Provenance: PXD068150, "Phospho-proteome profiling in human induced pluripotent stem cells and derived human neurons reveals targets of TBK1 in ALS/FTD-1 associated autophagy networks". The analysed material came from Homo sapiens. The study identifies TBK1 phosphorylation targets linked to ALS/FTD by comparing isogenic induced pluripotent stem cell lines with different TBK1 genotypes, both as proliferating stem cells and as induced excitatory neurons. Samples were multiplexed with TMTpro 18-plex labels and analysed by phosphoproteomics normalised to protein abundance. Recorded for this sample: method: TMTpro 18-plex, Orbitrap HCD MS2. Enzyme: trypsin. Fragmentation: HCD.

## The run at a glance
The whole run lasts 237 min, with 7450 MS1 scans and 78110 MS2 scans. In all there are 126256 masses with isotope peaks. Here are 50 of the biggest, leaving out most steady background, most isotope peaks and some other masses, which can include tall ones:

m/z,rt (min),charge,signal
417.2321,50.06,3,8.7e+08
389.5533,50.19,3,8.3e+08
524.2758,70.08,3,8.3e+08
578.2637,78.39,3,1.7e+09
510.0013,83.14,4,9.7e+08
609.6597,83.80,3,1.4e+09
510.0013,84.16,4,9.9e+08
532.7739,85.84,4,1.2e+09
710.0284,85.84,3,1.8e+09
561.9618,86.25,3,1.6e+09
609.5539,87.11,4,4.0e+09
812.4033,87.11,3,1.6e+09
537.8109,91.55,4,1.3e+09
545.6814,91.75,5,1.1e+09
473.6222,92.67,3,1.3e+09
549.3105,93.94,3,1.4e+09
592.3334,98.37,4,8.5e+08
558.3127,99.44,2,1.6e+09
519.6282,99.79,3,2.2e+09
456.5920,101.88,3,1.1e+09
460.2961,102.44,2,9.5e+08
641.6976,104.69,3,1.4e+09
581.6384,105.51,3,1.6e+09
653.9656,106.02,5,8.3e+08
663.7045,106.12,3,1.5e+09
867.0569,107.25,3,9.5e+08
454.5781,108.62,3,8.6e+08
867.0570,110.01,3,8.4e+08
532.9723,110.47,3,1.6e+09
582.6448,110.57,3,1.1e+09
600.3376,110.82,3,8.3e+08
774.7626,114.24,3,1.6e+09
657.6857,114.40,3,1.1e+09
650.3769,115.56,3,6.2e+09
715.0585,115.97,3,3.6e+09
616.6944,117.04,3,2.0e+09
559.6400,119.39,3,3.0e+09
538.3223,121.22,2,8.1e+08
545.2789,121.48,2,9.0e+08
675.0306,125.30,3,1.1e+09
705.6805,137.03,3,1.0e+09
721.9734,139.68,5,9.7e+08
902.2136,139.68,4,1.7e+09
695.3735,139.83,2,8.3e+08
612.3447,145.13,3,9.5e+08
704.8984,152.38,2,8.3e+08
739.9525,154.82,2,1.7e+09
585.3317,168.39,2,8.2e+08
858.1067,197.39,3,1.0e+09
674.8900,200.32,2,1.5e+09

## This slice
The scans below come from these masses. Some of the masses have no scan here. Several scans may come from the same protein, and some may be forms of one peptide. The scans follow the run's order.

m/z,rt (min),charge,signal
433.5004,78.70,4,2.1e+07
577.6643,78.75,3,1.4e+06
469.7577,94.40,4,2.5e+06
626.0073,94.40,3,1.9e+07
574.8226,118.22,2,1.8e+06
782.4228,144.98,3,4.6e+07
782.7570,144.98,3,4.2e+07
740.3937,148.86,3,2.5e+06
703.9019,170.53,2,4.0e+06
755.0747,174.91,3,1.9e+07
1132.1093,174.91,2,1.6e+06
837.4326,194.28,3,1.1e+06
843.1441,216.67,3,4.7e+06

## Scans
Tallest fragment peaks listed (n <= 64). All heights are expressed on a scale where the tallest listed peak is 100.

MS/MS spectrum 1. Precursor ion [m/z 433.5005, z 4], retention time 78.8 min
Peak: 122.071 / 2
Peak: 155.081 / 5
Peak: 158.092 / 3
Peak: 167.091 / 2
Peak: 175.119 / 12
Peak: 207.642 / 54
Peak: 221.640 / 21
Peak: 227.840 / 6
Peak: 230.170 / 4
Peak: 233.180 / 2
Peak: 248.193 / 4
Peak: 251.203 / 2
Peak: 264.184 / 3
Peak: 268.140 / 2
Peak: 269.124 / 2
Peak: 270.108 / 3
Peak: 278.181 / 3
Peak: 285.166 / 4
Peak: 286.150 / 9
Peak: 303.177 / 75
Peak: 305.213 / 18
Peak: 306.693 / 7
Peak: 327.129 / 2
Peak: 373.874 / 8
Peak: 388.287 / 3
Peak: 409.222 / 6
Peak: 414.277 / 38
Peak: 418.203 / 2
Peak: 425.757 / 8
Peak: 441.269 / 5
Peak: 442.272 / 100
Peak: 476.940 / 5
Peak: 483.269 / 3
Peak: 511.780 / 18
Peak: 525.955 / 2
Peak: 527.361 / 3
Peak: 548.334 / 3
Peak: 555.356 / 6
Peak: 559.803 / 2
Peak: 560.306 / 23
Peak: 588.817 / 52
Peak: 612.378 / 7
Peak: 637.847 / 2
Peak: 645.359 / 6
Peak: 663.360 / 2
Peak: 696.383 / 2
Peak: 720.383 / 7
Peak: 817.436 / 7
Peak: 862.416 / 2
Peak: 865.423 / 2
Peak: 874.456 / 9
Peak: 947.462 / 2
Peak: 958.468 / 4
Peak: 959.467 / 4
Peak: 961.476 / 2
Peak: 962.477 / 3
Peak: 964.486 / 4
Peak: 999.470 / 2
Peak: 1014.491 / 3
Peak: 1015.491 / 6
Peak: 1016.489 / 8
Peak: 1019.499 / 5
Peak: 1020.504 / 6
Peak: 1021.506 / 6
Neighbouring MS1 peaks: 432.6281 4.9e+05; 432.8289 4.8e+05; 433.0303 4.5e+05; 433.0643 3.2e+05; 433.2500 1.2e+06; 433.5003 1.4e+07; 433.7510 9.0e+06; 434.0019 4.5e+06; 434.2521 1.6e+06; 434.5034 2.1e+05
Best match: [+304.2071]-HIGPGDK[+304.2071]DQR (99%)
Identified fragments: 155.081 [int. GP], 158.092 [y1-NH3], 175.119 [y1], 221.640 [b1^2], 270.108 [int. PGD], 278.181 [b2^2], 285.166 [y2-H2O], 286.150 [y2-NH3], 303.177 [y2], 305.213 [tag ion], 306.693 [b3^2], 327.129 [int. GPGD], 373.874 [y7^3], 414.277 [a1], 418.203 [y3], 425.757 [y4^2], 442.272 [b1], 476.940 [b8^3], 483.269 [y5^2], 511.780 [y6^2], 527.361 [a2], 548.334 [int. DK[+304.2071]], 555.356 [b2], 560.306 [y7^2], 588.817 [y8^2], 612.378 [b3], 645.359 [y9^2], 663.360 [int. DK[+304.2071]D], 720.383 [int. GDK[+304.2071]D], 817.436 [int. PGDK[+304.2071]D]

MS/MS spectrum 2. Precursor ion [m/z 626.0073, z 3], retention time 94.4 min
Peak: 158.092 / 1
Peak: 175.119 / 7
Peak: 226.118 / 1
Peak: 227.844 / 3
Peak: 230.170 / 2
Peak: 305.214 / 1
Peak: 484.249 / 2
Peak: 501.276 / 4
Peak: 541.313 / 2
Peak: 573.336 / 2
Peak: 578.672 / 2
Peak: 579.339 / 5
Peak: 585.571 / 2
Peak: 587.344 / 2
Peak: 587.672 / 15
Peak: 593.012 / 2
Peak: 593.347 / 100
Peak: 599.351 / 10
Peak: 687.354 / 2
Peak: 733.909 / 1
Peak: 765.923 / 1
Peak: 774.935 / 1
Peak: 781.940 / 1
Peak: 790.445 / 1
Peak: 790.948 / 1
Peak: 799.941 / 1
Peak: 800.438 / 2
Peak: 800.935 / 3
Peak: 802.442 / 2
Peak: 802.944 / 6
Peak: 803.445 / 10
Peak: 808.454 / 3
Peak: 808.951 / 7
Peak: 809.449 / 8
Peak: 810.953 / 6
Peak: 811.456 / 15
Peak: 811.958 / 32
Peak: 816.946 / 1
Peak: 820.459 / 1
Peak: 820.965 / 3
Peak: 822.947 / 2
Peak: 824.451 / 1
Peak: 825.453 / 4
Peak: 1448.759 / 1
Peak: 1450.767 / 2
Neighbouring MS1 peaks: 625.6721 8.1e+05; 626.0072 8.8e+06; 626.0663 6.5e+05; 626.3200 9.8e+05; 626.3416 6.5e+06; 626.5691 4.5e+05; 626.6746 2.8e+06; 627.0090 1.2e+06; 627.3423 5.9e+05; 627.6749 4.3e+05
Best match: [+304.2071]-S[+79.9663]REK[+304.2071]WPQTR (99%)
Identified fragments: 158.092 [y1-NH3], 175.119 [y1], 226.118 [int. PQ], 305.214 [tag ion], 484.249 [y4-NH3], 501.276 [y4], 593.347 [p-H3PO4^3], 687.354 [y5], 800.935 [b7^2]

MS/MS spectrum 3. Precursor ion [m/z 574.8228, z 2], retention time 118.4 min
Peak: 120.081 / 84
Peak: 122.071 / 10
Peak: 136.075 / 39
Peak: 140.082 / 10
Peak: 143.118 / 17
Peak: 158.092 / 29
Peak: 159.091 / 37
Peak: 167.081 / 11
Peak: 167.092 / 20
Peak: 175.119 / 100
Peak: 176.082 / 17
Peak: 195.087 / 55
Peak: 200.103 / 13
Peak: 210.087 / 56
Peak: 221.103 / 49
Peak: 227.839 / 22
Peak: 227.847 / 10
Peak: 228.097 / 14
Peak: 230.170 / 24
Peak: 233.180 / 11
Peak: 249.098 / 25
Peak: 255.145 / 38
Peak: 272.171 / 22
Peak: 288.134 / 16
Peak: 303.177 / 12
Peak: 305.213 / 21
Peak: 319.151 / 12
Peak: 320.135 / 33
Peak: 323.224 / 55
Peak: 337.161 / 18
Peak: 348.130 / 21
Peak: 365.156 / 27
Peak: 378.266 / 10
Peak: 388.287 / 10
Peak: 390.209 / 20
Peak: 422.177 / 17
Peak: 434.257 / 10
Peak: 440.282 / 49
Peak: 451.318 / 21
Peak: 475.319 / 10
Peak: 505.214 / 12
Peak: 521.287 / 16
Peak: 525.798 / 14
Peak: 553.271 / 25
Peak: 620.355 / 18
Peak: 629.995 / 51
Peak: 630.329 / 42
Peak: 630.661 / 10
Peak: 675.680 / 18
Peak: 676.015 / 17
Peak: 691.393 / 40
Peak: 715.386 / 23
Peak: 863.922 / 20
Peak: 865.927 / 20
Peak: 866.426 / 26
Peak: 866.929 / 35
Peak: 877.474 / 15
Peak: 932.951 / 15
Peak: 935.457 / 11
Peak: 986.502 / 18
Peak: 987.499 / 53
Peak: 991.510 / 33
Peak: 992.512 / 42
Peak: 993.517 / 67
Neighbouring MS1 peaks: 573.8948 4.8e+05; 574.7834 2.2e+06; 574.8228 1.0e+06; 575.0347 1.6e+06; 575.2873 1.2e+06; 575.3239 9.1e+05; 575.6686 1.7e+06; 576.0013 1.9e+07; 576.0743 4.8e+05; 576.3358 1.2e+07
Best match: [+304.2071]-ESVAWPR (99%)
Identified fragments: 158.092 [y1-NH3], 159.091 [imm(W)], 175.119 [y1], 255.145 [y2-NH3], 272.171 [y2], 305.213 [tag ion], 434.257 [b1], 521.287 [b2], 620.355 [b3], 691.393 [b4], 715.386 [y6], 877.474 [b5]

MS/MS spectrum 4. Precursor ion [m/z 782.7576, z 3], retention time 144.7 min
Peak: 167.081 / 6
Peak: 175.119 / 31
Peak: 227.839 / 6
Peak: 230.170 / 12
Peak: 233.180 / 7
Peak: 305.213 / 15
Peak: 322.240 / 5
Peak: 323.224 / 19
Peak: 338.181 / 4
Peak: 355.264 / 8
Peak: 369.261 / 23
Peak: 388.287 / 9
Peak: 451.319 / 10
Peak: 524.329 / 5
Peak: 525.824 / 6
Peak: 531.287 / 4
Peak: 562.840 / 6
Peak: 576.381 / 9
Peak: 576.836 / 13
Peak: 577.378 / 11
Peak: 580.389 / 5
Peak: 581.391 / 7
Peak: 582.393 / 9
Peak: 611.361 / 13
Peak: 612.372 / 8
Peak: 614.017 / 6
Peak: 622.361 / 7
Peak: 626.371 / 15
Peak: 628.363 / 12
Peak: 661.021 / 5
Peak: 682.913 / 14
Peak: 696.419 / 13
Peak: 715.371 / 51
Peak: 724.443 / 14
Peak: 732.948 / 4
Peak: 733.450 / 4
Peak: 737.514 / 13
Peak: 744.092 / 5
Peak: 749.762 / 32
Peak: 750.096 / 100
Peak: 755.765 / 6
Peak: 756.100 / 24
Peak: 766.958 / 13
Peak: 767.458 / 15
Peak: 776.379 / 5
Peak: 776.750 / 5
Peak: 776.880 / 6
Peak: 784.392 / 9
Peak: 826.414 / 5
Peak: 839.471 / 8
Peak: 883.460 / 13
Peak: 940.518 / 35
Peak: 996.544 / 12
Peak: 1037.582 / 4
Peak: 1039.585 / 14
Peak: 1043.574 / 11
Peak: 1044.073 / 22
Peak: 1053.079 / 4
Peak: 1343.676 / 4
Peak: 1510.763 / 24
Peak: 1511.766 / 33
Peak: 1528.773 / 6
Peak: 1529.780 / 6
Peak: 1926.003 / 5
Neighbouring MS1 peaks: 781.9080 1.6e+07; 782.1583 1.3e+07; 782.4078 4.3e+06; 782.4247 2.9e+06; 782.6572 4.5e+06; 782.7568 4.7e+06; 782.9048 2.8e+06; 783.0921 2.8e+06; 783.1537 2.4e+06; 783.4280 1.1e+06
Best match: [+304.2071]-K[+304.2071]PASC[+57.0215]VLVS[+79.9663]PSNLER isolated at M+1 (99%)
Identified fragments: 175.119 [y1], 305.213 [tag ion], 369.261 [b1^2], 531.287 [y4], 576.836 [b5^2], 626.371 [b6^2], 682.913 [b7^2], 715.371 [y6], 737.514 [b1], 749.762 [p-H3PO4^3], 750.096 [p-H3PO4^3 M+1], 766.958 [b9-H3PO4^2], 767.458 [b9-H3PO4^2 M+1], 776.750 [p-NH3^3], 784.392 [y7-H3PO4], 883.460 [y8-H3PO4], 996.544 [y9-H3PO4], 1510.763 [y14-H3PO4], 1511.766 [y14-H3PO4 M+1]

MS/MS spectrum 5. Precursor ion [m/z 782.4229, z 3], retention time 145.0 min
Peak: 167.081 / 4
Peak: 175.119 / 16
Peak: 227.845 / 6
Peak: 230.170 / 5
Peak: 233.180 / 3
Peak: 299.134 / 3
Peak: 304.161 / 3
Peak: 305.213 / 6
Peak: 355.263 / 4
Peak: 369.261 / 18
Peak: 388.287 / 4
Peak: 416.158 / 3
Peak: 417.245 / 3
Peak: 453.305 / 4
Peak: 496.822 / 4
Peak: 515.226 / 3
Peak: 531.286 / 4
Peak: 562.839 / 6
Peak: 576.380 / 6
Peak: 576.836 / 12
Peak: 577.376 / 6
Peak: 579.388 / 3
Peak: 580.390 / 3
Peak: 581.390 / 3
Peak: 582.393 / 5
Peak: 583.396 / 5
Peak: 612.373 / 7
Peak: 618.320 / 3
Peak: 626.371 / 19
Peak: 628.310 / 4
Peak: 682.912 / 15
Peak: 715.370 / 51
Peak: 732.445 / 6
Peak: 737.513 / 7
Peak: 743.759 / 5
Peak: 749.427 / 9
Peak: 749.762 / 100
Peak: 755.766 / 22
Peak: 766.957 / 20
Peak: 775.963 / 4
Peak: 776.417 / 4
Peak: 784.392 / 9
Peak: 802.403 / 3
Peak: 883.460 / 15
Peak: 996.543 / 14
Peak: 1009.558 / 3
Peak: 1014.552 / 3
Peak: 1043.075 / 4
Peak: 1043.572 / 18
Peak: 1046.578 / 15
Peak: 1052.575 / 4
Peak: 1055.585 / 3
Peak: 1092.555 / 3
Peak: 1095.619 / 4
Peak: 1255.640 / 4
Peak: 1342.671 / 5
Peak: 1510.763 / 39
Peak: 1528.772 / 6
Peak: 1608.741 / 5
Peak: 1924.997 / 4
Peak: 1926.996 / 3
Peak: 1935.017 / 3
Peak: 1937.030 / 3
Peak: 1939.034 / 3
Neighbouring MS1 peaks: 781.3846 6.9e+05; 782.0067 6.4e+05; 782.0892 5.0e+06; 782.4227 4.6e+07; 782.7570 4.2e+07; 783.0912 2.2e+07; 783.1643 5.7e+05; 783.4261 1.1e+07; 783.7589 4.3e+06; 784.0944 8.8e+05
Best match: [+304.2071]-K[+304.2071]PASC[+57.0215]VLVS[+79.9663]PSNLER (99%)
Identified fragments: 175.119 [y1], 299.134 [int. PSN], 304.161 [y2], 305.213 [tag ion], 369.261 [b1^2], 416.158 [int. PASC[+57.0215]], 417.245 [y3], 453.305 [b3^2], 496.822 [b4^2], 515.226 [int. PASC[+57.0215]V], 531.286 [y4], 576.836 [b5^2], 618.320 [y5], 626.371 [b6^2], 628.310 [int. PASC[+57.0215]VL], 682.912 [b7^2], 715.370 [y6], 732.445 [b8^2], 737.513 [b1], 749.762 [p-H3PO4^3], 766.957 [b9-H3PO4^2], 776.417 [p-H2O^3], 784.392 [y7-H3PO4], 883.460 [y8-H3PO4], 996.543 [y9-H3PO4], 1095.619 [y10-H3PO4], 1255.640 [y11-H3PO4], 1342.671 [y12-H3PO4], 1510.763 [y14-H3PO4], 1608.741 [y14]

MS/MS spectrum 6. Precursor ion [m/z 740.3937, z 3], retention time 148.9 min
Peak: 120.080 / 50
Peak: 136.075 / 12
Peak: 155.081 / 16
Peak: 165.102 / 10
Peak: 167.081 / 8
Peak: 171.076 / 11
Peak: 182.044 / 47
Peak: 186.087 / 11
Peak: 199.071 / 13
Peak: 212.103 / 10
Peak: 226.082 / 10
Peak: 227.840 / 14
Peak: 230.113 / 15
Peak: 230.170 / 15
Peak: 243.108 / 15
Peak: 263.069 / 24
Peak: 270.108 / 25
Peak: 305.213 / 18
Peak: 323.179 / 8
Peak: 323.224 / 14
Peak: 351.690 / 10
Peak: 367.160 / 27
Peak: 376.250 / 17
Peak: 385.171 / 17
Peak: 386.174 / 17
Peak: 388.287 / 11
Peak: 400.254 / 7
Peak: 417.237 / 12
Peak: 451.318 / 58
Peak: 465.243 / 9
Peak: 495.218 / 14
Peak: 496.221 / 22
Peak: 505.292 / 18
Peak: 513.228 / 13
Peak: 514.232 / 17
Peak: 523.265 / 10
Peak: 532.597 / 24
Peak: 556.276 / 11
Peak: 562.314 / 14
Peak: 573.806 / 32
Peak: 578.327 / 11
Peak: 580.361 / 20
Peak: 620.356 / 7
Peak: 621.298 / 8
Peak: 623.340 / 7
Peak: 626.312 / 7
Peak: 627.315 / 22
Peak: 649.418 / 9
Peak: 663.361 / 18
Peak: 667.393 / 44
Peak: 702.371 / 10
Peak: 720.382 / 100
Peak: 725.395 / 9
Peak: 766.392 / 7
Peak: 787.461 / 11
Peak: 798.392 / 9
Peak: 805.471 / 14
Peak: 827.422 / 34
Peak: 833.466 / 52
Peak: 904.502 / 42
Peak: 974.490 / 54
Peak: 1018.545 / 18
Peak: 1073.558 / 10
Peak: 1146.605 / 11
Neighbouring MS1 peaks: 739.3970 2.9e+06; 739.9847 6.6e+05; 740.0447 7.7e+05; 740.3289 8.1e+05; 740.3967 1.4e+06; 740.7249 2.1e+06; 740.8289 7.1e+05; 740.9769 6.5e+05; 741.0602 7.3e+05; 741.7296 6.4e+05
Best match: [+304.2071]-AEGTGLANQVFC[+57.0215]SEK[+304.2071] (99%)
Identified fragments: 120.080 [imm(F)], 186.087 [int. AN], 243.108 [int. NQ], 305.213 [tag ion], 376.250 [b1], 451.318 [y1], 505.292 [b2], 562.314 [b3], 580.361 [y2], 663.361 [b4], 667.393 [y3], 702.371 [b5-H2O], 720.382 [b5], 805.471 [a6], 827.422 [y4], 833.466 [b6], 904.502 [b7], 974.490 [y5], 1018.545 [b8], 1073.558 [y6], 1146.605 [b9]

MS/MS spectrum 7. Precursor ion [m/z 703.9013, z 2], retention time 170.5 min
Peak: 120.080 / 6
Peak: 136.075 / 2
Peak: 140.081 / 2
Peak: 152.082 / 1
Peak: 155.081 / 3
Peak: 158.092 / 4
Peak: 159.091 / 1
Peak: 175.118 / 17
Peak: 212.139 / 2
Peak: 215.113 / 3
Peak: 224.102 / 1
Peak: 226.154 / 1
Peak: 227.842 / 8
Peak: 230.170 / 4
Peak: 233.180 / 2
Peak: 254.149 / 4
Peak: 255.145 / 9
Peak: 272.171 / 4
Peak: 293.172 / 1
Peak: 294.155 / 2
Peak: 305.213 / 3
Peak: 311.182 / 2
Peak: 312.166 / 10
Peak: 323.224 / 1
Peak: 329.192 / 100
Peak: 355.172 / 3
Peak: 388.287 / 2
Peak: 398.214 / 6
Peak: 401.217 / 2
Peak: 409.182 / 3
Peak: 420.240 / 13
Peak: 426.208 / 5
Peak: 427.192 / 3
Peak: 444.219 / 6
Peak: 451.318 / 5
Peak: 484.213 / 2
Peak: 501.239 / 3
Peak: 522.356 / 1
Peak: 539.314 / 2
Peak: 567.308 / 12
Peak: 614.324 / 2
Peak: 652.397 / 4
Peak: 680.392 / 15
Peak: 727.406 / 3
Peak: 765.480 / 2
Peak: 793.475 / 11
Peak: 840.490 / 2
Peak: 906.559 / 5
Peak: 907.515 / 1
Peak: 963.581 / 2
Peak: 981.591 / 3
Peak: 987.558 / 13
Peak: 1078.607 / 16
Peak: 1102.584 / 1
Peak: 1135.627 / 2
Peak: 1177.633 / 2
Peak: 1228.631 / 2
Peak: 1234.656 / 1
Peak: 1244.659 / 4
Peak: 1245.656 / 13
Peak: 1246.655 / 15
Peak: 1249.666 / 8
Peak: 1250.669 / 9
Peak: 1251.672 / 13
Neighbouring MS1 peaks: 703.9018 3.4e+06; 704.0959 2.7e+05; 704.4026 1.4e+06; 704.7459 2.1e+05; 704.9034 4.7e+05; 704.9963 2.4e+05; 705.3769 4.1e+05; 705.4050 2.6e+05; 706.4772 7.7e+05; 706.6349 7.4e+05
Best match: [+304.2071]-DFIILGN[+0.9840]GPR (99%)
Identified fragments: 120.080 [imm(F)], 155.081 [int. GP], 158.092 [y1-NH3], 175.118 [y1], 255.145 [y2-NH3], 272.171 [y2], 305.213 [tag ion], 311.182 [y3-H2O], 312.166 [y3-NH3], 329.192 [y3], 420.240 [b1], 426.208 [y4-H2O], 427.192 [y4-NH3], 444.219 [y4], 484.213 [y5-NH3], 501.239 [y5], 539.314 [a2], 567.308 [b2], 614.324 [y6], 652.397 [a3], 680.392 [b3], 727.406 [y7], 765.480 [a4], 793.475 [b4], 840.490 [y8], 906.559 [b5], 963.581 [b6], 987.558 [y9], 1078.607 [b7], 1135.627 [b8]

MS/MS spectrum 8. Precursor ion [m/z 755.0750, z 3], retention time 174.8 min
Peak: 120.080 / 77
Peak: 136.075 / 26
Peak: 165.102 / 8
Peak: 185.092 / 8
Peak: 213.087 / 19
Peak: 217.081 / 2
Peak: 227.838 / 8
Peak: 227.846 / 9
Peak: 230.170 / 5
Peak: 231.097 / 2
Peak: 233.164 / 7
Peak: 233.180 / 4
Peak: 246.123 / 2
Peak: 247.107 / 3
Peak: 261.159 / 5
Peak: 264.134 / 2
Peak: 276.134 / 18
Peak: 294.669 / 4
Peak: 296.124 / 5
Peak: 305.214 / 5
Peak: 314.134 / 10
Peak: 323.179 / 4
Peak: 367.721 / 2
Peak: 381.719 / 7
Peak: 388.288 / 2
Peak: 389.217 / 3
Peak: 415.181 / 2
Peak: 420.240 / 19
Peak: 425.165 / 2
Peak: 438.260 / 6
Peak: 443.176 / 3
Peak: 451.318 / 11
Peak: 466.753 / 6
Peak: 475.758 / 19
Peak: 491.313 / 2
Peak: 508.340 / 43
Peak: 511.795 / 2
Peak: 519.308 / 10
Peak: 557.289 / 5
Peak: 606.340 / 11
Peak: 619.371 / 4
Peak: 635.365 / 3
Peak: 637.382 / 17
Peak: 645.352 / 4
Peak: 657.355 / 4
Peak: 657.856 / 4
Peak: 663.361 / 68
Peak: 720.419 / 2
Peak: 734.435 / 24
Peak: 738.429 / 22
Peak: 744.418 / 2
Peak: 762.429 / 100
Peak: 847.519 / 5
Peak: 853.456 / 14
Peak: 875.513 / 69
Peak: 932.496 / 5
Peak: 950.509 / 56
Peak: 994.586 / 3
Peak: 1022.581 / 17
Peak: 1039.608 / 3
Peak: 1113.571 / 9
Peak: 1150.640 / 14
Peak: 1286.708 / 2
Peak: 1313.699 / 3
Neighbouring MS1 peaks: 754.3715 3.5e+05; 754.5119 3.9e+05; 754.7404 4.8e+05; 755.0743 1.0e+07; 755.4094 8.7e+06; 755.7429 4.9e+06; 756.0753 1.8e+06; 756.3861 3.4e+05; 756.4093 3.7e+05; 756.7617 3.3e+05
Best match: [+304.2071]-DVSGVLFQYPDTEGK[+304.2071] (99%)
Identified fragments: 120.080 [imm(F)], 136.075 [imm(Y)], 185.092 [int. PD-CO], 213.087 [int. PD], 217.081 [int. DT], 231.097 [int. TE], 233.164 [int. LF-CO], 261.159 [int. LF], 276.134 [int. FQ], 296.124 [int. PDT-H2O], 305.214 [tag ion], 314.134 [int. PDT], 389.217 [int. LFQ], 420.240 [b1], 443.176 [int. PDTE], 451.318 [y1], 466.753 [y6-H2O^2], 475.758 [y6^2], 491.313 [a2], 508.340 [y2], 519.308 [b2], 557.289 [y7^2], 606.340 [b3], 619.371 [y3-H2O], 635.365 [a4], 637.382 [y3], 645.352 [b4-H2O], 663.361 [b4], 720.419 [y4-H2O], 734.435 [a5], 738.429 [y4], 744.418 [b5-H2O], 762.429 [b5], 847.519 [a6], 853.456 [y5], 875.513 [b6], 932.496 [y6-H2O], 950.509 [y6], 994.586 [a7], 1022.581 [b7], 1113.571 [y7], 1150.640 [b8], 1313.699 [b9]

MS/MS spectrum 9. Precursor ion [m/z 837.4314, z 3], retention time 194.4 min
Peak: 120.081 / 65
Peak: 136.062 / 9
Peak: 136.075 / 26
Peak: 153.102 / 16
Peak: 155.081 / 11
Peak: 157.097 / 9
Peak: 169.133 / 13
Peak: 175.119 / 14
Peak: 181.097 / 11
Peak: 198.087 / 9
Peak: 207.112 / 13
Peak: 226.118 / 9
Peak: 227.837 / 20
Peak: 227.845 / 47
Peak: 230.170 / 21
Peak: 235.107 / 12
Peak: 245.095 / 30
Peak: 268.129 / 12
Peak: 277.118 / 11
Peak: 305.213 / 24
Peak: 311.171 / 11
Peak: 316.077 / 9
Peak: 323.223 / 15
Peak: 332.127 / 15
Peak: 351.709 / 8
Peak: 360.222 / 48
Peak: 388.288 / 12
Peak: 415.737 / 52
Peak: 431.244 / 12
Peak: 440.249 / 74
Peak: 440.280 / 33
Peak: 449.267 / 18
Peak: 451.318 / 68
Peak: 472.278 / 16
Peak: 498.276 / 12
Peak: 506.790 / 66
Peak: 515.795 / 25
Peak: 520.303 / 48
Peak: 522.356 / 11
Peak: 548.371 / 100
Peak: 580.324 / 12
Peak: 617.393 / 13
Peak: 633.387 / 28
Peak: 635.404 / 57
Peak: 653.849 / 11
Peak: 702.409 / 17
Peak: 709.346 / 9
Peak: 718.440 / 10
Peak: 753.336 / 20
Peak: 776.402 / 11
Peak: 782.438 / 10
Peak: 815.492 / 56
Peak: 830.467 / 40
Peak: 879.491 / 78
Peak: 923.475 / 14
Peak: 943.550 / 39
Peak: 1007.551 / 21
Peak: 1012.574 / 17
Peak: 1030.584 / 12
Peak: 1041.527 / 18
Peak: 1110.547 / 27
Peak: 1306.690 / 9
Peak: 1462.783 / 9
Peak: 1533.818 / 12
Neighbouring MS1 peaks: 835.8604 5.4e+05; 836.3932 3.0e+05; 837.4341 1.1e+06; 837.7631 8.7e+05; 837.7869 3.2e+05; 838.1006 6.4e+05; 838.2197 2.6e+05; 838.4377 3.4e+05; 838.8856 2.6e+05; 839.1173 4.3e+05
Best match: [+304.2071]-GSALS[+79.9663]QLSFEVGAPM[+15.9949]SPK[+304.2071] (99%)
Identified fragments: 120.081 [imm(F)], 157.097 [int. VG], 207.112 [int. SF-CO], 226.118 [int. GAP], 235.107 [int. SF], 245.095 [int. PM[+15.9949]], 277.118 [int. FE], 305.213 [tag ion], 332.127 [int. PM[+15.9949]S], 431.244 [y5-H2O^2], 440.249 [y5^2], 449.267 [b2], 451.318 [y1], 520.303 [b3], 548.371 [y2], 617.393 [y3-H2O], 633.387 [b4], 635.404 [y3], 702.409 [b5-H3PO4], 718.440 [y4-CH4SO], 782.438 [y4], 815.492 [y5-CH4SO], 830.467 [b6-H3PO4], 879.491 [y5], 943.550 [b7-H3PO4], 1007.551 [y7], 1030.584 [b8-H3PO4], 1041.527 [b7], 1110.547 [b8-H2O], 1306.690 [b10-H3PO4], 1462.783 [b12-H3PO4], 1533.818 [b13-H3PO4]

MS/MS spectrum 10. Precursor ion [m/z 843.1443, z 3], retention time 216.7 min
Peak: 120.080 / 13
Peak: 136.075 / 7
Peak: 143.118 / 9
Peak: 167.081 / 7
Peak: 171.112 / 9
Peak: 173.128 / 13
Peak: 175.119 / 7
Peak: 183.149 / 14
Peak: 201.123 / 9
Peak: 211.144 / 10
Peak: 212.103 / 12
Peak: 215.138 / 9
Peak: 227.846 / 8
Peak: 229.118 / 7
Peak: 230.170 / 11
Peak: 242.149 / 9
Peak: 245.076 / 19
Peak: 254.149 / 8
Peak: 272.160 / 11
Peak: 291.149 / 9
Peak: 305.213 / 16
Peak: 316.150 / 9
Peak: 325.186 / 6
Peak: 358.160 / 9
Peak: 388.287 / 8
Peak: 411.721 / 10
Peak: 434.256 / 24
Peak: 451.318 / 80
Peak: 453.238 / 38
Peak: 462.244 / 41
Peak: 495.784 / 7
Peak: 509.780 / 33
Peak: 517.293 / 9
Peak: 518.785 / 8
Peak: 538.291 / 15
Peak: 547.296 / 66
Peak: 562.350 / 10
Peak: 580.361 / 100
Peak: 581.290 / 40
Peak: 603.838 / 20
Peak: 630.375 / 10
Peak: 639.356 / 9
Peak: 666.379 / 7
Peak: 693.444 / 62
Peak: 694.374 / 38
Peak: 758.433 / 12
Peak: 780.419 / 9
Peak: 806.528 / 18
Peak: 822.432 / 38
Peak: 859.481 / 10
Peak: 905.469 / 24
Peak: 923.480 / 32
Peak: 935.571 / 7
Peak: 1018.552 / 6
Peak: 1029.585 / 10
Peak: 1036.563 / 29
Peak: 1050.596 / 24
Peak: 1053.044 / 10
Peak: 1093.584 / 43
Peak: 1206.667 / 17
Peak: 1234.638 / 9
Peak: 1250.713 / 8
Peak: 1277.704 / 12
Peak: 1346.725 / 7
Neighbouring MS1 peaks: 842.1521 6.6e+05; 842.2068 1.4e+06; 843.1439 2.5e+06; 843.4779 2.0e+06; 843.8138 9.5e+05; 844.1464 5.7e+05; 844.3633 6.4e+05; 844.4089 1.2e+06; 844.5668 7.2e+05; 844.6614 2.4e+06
Best match: [+304.2071]-EM[+15.9949]LQTLGLASIDELIEK[+304.2071] (99%)
Identified fragments: 143.118 [int. LG-CO], 171.112 [int. LG], 173.128 [int. SI-CO], 201.123 [int. SI], 215.138 [int. TL], 229.118 [int. ID], 242.149 [int. LQ], 245.076 [int. DE], 254.149 [int. TLG-H2O], 272.160 [int. TLG], 305.213 [tag ion], 316.150 [int. SID], 358.160 [int. IDE], 434.256 [b1], 451.318 [y1], 517.293 [y6-NH3^2], 562.350 [y2-H2O], 580.361 [y2], 581.290 [b2], 630.375 [b3-CH4SO], 666.379 [a3], 693.444 [y3], 694.374 [b3], 758.433 [b4-CH4SO], 806.528 [y4], 822.432 [b4], 859.481 [b5-CH4SO], 905.469 [b5-H2O], 923.480 [b5], 935.571 [y5], 1018.552 [b6-H2O], 1029.585 [b7-CH4SO], 1036.563 [b6], 1050.596 [y6], 1093.584 [b7], 1206.667 [b8], 1250.713 [y8], 1277.704 [b9], 1346.725 [b10-H2O]

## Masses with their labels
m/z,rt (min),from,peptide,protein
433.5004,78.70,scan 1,[+304.2071]-HIGPGDK[+304.2071]DQR,GLDC
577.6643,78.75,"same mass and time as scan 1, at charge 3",[+304.2071]-HIGPGDK[+304.2071]DQR,GLDC
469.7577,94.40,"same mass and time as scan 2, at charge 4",[+304.2071]-S[+79.9663]REK[+304.2071]WPQTR,PHRF1
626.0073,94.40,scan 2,[+304.2071]-S[+79.9663]REK[+304.2071]WPQTR,PHRF1
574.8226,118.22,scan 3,[+304.2071]-ESVAWPR,PHRF1
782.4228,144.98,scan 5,[+304.2071]-K[+304.2071]PASC[+57.0215]VLVS[+79.9663]PSNLER,ZNF462
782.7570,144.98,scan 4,[+304.2071]-K[+304.2071]PASC[+57.0215]VLVS[+79.9663]PSNLER isolated at M+1,ZNF462
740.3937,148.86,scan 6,[+304.2071]-AEGTGLANQVFC[+57.0215]SEK[+304.2071],BICD2
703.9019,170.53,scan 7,[+304.2071]-DFIILGN[+0.9840]GPR,ZNF462
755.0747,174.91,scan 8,[+304.2071]-DVSGVLFQYPDTEGK[+304.2071],GLDC
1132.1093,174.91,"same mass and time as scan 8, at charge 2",[+304.2071]-DVSGVLFQYPDTEGK[+304.2071],GLDC
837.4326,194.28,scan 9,[+304.2071]-GSALS[+79.9663]QLSFEVGAPM[+15.9949]SPK[+304.2071],ZNF462
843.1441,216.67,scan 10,[+304.2071]-EM[+15.9949]LQTLGLASIDELIEK[+304.2071],GLDC

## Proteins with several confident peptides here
- Scans 1, 8 and 10: 3 peptides of Glycine dehydrogenase (decarboxylating), mitochondrial (GLDC, P23378). These scans cover residues 67-93 and 258-272 of its 1020 residues.
- Scans 2 and 3: 2 peptides of PHD and RING finger domain-containing protein 1 (PHRF1, Q9P1Y6). These scans cover residues 1150-1156 and 1180-1188 of its 1649 residues.
- Scans 4, 5, 7 and 9: 3 peptides of Zinc finger protein 462 (ZNF462, Q96JM2). These scans cover residues 1075-1092, 1243-1257 and 1877-1886 of its 2506 residues.